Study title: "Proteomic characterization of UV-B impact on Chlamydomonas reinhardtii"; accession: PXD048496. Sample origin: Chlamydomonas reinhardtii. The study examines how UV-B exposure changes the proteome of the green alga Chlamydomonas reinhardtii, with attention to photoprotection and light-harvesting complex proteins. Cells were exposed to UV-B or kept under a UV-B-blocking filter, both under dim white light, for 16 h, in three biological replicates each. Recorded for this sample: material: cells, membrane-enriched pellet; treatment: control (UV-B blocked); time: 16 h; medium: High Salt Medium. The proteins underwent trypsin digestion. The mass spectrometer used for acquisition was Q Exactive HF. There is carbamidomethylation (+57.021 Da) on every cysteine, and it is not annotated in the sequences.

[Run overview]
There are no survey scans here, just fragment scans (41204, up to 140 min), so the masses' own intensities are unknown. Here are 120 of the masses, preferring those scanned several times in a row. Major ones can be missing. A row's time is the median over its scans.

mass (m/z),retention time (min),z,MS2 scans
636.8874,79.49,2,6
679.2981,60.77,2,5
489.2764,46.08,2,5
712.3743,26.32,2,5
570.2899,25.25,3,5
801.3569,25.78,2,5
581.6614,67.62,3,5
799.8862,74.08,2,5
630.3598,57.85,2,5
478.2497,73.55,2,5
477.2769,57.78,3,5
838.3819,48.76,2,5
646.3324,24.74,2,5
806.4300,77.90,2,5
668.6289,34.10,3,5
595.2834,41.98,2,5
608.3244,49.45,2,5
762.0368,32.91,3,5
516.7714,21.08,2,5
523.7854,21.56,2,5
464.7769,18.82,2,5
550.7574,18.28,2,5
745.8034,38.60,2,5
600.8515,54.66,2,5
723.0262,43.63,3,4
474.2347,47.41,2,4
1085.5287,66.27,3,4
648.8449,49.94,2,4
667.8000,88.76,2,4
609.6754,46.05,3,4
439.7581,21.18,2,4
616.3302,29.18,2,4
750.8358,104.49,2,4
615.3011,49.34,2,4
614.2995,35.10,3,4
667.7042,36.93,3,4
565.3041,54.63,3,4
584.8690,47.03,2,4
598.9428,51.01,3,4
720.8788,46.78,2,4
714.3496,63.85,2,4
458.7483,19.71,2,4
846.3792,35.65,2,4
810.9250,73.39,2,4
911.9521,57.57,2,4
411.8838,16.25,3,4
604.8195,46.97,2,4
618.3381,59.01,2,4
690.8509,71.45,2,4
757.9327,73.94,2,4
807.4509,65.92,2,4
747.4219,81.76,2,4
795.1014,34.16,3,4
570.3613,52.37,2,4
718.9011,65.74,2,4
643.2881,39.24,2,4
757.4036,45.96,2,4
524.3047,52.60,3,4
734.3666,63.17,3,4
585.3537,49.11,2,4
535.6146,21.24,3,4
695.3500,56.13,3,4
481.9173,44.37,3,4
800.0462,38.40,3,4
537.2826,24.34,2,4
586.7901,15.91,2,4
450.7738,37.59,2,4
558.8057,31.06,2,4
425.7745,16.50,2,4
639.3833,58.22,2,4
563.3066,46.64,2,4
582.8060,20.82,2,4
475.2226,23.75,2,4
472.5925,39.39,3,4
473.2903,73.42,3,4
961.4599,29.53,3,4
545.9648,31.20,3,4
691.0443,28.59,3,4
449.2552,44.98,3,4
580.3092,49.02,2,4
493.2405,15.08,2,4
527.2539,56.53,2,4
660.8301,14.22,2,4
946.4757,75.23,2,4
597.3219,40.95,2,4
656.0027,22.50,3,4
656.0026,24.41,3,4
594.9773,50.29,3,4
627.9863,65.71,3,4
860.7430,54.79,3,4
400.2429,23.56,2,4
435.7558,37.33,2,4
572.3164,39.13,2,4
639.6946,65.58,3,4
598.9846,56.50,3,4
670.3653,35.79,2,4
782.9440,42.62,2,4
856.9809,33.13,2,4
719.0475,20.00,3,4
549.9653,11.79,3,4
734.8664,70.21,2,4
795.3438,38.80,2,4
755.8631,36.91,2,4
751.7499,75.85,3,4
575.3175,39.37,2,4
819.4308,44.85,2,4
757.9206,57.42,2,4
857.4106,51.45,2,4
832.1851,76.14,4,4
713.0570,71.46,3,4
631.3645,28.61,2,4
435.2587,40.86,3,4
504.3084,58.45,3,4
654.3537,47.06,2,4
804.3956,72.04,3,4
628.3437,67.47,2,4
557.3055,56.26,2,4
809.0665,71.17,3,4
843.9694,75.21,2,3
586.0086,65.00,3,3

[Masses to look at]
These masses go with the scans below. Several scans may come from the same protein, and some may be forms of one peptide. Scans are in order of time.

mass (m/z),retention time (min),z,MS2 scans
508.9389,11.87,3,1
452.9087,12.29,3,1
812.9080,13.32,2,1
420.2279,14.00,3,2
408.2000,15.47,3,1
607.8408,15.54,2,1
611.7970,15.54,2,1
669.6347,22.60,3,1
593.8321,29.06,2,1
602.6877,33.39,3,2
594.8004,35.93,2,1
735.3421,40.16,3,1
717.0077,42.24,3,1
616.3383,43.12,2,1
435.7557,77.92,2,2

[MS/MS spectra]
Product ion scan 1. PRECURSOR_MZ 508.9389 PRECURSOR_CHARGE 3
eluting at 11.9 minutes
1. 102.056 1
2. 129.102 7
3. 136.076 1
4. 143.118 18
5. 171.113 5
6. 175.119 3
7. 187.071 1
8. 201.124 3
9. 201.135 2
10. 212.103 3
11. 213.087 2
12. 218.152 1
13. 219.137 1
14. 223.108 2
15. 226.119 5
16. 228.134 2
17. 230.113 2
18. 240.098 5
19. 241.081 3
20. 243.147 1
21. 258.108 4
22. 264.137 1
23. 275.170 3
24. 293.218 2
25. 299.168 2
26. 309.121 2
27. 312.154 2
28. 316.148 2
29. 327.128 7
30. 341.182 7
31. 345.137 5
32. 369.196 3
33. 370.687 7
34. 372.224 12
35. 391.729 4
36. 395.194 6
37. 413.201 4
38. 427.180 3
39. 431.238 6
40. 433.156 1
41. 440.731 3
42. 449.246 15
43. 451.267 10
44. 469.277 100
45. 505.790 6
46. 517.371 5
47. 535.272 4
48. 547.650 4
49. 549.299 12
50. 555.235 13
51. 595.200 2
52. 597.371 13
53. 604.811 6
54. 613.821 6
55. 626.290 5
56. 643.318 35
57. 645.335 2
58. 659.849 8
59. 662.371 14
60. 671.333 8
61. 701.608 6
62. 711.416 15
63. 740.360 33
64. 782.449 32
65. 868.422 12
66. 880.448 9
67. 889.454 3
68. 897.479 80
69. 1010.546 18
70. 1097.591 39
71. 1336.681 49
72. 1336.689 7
Candidate peptides:
#1 AVQESIDANKPPGAK [0.99]
Assigned peaks:
- y2, 218.152
- y3, 275.170
- y4, 372.224
- y5, 469.277
- y6, 597.371
- y7, 711.416
- y8, 782.449
- y8^2, 391.729
- y9, 897.479
- y9^2, 449.246
- y10, 1010.546
- y10^2, 505.790
- y11, 1097.591
- y11^2, 549.299
- y12^2, 613.821
- b2, 171.113
- b3, 299.168
- y1-18, 129.102
- y2-17, 201.124
- y9-17, 880.448
- y9-17^2, 440.731
- y12-18^2, 604.811
- y13-18, 1336.689
- b13-18^2, 645.335
- a2, 143.118
- internal DA, 187.071
- internal PGA, 226.119
- internal VQ, 228.134
- internal QE-28, 230.113
- internal QE-18, 240.098
- internal NK, 243.147
- internal QE, 258.108
- internal SID, 316.148
- Imm-E, 102.056

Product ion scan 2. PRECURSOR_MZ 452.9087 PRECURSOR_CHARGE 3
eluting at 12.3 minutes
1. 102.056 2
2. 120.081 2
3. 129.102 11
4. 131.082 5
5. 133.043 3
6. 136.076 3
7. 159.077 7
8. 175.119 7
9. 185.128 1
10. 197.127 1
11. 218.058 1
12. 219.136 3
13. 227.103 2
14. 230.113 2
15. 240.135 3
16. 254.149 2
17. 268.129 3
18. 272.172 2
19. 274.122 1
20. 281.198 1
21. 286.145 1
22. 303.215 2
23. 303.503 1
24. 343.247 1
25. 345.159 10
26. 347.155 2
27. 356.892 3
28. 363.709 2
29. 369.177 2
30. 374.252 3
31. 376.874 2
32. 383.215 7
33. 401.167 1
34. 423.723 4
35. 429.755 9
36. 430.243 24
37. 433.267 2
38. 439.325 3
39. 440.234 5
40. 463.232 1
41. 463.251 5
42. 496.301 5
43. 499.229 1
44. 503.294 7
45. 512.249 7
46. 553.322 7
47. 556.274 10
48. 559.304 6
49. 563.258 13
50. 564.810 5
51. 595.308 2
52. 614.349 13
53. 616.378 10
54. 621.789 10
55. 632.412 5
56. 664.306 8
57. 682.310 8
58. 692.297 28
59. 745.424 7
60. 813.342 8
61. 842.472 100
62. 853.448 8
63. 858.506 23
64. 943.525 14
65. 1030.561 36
Candidate peptides:
#1 SAAPSTPELEAKR [0.99]
Assigned peaks:
- y1, 175.119
- y2, 303.215
- y3, 374.252
- y4, 503.294
- y5, 616.378
- y6, 745.424
- y7, 842.472
- y8, 943.525
- y9, 1030.561
- b2, 159.077
- b3, 230.113
- a2, 131.082
- internal PE, 227.103
- internal AAP, 240.135
- Imm-E, 102.056

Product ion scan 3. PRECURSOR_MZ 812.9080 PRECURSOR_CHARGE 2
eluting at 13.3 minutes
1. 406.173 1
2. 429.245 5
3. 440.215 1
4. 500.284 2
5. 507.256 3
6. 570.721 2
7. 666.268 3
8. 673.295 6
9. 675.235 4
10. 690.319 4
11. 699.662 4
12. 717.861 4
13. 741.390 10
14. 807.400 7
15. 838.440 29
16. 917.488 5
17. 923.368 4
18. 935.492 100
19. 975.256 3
Candidate peptides:
#1 GQAGYNVPPPGSAPNAK [0.90]
Assigned peaks:
- y4, 429.245
- y5, 500.284
- y8, 741.390
- y9, 838.440
- y10, 935.492
- b7, 690.319
- y10-18, 917.488
- b7-17, 673.295
- internal AGYN, 406.173
- internal PPPGSA, 507.256

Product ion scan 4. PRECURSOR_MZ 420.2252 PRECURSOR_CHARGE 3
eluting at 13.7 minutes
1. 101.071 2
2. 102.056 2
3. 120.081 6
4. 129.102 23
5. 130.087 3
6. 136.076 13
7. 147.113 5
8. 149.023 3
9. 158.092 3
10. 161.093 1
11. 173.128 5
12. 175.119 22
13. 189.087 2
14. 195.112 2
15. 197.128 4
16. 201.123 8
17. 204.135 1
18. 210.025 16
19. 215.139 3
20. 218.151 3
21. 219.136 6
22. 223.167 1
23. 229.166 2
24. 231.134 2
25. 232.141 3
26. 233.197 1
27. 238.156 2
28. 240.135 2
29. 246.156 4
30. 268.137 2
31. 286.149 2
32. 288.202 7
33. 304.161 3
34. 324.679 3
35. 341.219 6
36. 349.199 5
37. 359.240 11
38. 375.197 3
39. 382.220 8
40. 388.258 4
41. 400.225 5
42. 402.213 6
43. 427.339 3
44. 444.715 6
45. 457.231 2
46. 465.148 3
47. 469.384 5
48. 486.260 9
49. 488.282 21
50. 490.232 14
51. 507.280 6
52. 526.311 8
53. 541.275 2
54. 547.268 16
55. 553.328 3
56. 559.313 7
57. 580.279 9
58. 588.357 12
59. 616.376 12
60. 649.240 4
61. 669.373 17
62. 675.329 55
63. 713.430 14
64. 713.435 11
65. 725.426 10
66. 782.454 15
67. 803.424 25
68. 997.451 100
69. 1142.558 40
Candidate peptides:
#1 TSELDPKEAIR [0.90]
Assigned peaks:
- y1, 175.119
- y2, 288.202
- y3, 359.240
- y4, 488.282
- y5, 616.376
- y6, 713.430
- b2, 189.087
- y1-17, 158.092
- a2, 161.093
- Imm-E, 102.056

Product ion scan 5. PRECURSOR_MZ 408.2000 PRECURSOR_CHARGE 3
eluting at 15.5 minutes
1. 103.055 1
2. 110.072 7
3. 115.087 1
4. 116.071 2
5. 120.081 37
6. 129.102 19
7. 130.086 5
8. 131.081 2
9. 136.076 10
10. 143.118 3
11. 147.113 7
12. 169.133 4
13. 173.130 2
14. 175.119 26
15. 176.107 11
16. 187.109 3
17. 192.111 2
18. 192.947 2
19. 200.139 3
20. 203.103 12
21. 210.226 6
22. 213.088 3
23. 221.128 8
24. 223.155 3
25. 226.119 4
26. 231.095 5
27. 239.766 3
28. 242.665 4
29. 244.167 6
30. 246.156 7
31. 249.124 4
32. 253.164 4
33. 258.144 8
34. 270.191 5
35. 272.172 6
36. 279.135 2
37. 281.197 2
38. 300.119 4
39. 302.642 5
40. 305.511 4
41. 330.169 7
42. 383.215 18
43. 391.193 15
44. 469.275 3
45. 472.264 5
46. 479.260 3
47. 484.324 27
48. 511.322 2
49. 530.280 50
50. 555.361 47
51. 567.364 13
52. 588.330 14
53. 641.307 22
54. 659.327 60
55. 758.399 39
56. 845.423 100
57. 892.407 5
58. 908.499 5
Candidate peptides:
#1 FTESVEFHAR [0.99]
Assigned peaks:
- y1, 175.119
- y2, 246.156
- y3, 383.215
- y3^2, 192.111
- y4, 530.280
- y5, 659.327
- y5^2, 330.169
- y6, 758.399
- y7, 845.423
- b2, 249.124
- y5-18, 641.307
- a2, 221.128
- internal SV, 187.109
- internal TE-28, 203.103
- internal TE-18, 213.088
- internal TE, 231.095
- Imm-H, 110.072
- Imm-F, 120.081

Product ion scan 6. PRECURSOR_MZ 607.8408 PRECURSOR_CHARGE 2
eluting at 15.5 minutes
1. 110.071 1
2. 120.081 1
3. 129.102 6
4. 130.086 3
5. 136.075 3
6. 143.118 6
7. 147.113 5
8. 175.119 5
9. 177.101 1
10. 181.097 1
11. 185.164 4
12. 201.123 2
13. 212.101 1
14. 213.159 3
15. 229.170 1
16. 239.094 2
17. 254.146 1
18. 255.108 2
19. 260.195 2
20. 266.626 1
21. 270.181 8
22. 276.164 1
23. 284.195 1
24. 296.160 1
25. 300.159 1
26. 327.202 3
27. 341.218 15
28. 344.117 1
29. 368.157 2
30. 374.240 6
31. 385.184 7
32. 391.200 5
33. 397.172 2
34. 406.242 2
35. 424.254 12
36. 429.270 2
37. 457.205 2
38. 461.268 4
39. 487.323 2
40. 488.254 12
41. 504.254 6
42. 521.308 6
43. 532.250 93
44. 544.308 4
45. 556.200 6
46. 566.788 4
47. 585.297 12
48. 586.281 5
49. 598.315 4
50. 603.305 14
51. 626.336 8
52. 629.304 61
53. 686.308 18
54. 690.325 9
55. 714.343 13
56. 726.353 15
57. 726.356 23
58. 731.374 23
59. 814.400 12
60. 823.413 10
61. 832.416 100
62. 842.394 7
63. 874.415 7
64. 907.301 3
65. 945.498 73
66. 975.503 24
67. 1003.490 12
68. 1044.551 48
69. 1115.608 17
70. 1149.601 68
Candidate peptides:
#1 VAVLTQNDNIK [0.99]
Assigned peaks:
- y1, 147.113
- y2, 260.195
- y3, 374.240
- y5, 603.305
- y6, 731.374
- y7, 832.416
- y8, 945.498
- y9, 1044.551
- y10, 1115.608
- b3, 270.181
- y1-18, 129.102
- y1-17, 130.086
- y5-18, 585.297
- y5-17, 586.281
- y6-17, 714.343
- y7-18, 814.400
- a2, 143.118
- internal VL-28, 185.164
- internal VL, 213.159
- internal AVL, 284.195
- internal NDN, 344.117
- internal NDNI, 457.205

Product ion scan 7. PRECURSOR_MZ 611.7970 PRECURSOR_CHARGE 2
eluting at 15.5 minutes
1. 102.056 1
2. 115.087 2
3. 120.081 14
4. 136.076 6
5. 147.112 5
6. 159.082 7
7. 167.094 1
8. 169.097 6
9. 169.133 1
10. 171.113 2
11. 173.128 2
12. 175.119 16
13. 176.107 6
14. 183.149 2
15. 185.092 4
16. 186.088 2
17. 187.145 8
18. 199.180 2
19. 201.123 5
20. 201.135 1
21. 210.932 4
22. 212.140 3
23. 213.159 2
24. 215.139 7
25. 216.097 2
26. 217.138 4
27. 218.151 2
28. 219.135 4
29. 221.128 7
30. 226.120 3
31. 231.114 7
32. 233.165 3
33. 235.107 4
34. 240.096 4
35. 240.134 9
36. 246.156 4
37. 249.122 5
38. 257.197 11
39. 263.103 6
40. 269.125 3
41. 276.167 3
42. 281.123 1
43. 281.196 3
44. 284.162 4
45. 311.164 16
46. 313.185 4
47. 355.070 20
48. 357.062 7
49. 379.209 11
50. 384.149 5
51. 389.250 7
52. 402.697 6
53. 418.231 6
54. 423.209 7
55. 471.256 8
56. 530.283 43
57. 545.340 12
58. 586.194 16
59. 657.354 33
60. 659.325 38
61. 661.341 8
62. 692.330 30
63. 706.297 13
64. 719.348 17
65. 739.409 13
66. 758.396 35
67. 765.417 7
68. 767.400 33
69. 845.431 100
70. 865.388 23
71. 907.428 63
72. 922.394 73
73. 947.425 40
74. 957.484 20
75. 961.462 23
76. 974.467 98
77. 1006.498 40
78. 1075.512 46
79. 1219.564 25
The same neutral mass as scan 5, at another charge and at about the same time. The peaks in common include scan 5's b2, y1, y2, y4, y5, y6 and y7.
Candidate peptides:
#1 FTESVEFHAR [0.99]
Assigned peaks:
- y1, 175.119
- y2, 246.156
- y4, 530.283
- y5, 659.325
- y6, 758.396
- y7, 845.431
- y8, 974.467
- y9, 1075.512
- b2, 249.122
- b2-18, 231.114
- a2, 221.128
- Imm-E, 102.056
- Imm-F, 120.081

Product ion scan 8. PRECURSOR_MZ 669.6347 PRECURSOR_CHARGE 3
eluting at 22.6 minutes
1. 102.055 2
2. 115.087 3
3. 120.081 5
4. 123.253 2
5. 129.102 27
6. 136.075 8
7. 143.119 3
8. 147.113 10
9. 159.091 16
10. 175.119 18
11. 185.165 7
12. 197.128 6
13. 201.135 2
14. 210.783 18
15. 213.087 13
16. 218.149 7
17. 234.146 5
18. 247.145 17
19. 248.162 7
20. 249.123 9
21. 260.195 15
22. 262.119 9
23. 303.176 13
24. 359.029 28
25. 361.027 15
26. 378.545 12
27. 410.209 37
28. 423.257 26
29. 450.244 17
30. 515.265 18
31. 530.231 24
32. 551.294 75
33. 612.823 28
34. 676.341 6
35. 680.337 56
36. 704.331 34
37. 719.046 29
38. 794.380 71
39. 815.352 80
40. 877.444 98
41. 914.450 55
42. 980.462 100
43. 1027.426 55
Candidate peptides:
#1 VKDDNENPDWNETFGAR [0.99]
Assigned peaks:
- y1, 175.119
- y3, 303.176
- y4, 450.244
- y5, 551.294
- y6, 680.337
- y7, 794.380
- y8, 980.462
- b7, 815.352
- b9, 1027.426
- internal PD, 213.087
- internal TF, 249.123
- Imm-E, 102.055
- Imm-F, 120.081
- Imm-W, 159.091

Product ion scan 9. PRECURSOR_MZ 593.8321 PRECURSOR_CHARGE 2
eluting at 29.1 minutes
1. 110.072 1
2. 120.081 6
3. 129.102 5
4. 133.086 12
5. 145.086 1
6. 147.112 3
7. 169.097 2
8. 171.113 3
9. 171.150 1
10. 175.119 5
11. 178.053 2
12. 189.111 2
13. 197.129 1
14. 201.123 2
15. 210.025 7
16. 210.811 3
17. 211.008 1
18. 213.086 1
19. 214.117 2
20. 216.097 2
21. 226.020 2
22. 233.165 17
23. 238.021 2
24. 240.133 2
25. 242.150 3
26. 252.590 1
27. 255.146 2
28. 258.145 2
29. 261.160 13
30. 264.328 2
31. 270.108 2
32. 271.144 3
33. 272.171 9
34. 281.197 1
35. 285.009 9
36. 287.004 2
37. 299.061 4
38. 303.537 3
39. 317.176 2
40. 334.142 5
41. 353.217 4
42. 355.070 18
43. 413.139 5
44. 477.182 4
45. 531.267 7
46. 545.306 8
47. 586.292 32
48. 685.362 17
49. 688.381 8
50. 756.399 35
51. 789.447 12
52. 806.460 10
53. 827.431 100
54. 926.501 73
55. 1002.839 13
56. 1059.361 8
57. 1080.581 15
Candidate peptides:
#1 FLVAAVGQEPR [0.99]
Assigned peaks:
- y1, 175.119
- y2, 272.171
- y5, 586.292
- y6, 685.362
- y7, 756.399
- y8, 827.431
- y9, 926.501
- b2, 261.160
- y2-17, 255.146
- a2, 233.165
- internal VA, 171.113
- internal VAA, 242.150
- Imm-F, 120.081

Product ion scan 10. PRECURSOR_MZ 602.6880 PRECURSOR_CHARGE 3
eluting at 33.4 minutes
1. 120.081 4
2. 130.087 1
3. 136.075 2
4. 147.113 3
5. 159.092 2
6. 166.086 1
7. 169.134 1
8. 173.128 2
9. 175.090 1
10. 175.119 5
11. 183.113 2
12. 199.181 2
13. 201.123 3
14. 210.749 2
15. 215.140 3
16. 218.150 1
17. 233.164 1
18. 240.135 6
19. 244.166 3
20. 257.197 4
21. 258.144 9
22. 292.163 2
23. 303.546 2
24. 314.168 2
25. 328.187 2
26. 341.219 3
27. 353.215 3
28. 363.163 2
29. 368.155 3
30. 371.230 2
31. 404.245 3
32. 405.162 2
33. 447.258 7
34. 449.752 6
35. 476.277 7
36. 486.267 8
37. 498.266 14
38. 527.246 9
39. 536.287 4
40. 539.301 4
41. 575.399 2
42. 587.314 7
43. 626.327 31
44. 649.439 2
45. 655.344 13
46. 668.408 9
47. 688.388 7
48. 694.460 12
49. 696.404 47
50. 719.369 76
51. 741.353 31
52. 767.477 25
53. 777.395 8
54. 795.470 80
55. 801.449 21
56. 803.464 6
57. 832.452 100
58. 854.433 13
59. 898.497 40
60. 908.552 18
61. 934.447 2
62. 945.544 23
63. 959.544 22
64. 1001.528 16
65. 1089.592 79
Candidate peptides:
#1 RLESPIVLPSGGDLKPK [0.99]
Assigned peaks:
- y1, 147.113
- y2, 244.166
- y8, 801.449
- y9, 898.497
- y9^2, 449.752
- b4, 486.267
- b5^2, 292.163
- b6, 696.404
- b7, 795.470
- b8, 908.552
- y1-17, 130.087
- a6, 668.408
- a7, 767.477
- internal PSGGDL, 527.246

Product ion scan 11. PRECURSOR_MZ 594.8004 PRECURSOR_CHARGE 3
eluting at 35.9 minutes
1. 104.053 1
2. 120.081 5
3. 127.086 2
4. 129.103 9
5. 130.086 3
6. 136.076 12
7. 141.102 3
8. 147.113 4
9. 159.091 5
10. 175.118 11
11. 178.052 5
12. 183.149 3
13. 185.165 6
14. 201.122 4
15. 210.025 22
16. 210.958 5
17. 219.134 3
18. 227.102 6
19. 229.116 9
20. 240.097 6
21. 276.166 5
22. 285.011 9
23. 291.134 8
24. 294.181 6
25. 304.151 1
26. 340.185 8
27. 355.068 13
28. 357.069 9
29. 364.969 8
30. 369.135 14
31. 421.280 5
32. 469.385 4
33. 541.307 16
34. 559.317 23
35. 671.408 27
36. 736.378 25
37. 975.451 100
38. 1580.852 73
Candidate peptides: unknown

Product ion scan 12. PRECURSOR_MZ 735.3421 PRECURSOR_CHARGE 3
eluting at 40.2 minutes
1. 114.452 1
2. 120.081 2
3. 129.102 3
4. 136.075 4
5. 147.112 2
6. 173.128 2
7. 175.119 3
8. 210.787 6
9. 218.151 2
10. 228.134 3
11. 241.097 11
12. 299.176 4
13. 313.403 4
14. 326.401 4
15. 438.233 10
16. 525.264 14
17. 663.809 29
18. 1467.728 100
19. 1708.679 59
Candidate peptides: no reliable match

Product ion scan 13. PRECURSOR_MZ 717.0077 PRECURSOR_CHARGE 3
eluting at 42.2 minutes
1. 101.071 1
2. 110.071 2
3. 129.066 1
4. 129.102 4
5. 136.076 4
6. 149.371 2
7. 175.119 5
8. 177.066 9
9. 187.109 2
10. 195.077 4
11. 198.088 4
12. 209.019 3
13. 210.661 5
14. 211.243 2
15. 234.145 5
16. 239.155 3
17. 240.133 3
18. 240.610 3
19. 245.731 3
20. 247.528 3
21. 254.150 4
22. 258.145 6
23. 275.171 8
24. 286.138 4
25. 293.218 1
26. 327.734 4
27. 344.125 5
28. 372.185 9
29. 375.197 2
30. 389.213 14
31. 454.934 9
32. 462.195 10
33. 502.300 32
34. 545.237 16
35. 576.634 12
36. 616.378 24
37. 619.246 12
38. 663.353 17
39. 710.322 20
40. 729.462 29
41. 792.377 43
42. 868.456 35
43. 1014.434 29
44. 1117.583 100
Candidate peptides: unknown

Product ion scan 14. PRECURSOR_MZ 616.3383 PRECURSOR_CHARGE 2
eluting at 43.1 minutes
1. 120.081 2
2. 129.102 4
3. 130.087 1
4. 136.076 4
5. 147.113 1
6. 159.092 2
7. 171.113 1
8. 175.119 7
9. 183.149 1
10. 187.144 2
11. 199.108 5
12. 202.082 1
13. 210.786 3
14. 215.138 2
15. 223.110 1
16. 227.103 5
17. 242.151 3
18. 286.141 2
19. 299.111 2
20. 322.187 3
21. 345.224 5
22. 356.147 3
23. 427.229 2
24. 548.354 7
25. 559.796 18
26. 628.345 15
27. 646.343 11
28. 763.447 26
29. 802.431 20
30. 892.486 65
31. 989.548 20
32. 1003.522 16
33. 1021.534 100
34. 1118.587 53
Candidate peptides:
#1 IPEESQLIFR [0.99]
Assigned peaks:
- y1, 175.119
- y2, 322.187
- y4, 548.354
- y6, 763.447
- y7, 892.486
- y8, 1021.534
- y9, 1118.587
- y9^2, 559.796
- y8-18, 1003.522
- a2, 183.149
- internal PE-28, 199.108
- internal PE, 227.103
- internal QL, 242.151
- internal PEE, 356.147
- Imm-F, 120.081

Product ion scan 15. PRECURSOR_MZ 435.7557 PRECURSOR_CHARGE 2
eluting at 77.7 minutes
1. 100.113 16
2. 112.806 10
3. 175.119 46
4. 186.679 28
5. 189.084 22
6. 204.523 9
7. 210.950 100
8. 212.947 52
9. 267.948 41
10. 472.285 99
Candidate peptides:
#1 STPLTVPR [0.45]
Assigned peaks:
- y1, 175.119
- y4, 472.285
- b2, 189.084

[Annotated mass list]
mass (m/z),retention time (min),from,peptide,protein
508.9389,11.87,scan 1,AVQESIDANKPPGAK,Ribosomal protein (A8I8Z4)
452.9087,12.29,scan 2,SAAPSTPELEAKR,RB38
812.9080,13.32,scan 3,GQAGYNVPPPGSAPNAK,J domain-containing protein (A0A2K3DT94)
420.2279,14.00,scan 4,TSELDPKEAIR,Ribosomal protein (A8I8Z4)
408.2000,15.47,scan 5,FTESVEFHAR,Ribosomal protein (A8I8Z4)
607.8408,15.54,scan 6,VAVLTQNDNIK,Ribosomal protein (A8I8Z4)
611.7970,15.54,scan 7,FTESVEFHAR,Ribosomal protein (A8I8Z4)
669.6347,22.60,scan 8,VKDDNENPDWNETFGAR,Uncharacterized protein (A8JBB0)
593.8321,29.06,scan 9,FLVAAVGQEPR,Uncharacterized protein (A0A2K3DP18)
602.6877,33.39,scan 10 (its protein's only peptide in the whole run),RLESPIVLPSGGDLKPK,Uncharacterized protein (A0A2K3D023) (rests on one peptide)
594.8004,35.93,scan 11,unknown,-
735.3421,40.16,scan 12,unknown,-
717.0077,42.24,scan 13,unknown,-
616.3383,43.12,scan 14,IPEESQLIFR,Uncharacterized protein (A0A2K3DP18)
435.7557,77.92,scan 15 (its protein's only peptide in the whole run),STPLTVPR (only a guess),"Uncharacterized protein (A0A2K3CRL6), if the peptide is right (rests on one peptide)"

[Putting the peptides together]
- Scans 1, 4, 5, 6 and 7: 4 peptides of Ribosomal protein (CHLRE_02g088900v5, A8I8Z4). These scans cover residues 78-88, 98-107, 135-145 and 251-265 of its 297 residues.
- Scans 9 and 14: 2 peptides of Uncharacterized protein (CHLRE_06g278175v5, A0A2K3DP18). These scans cover residues 299-308 and 447-457 of its 481 residues.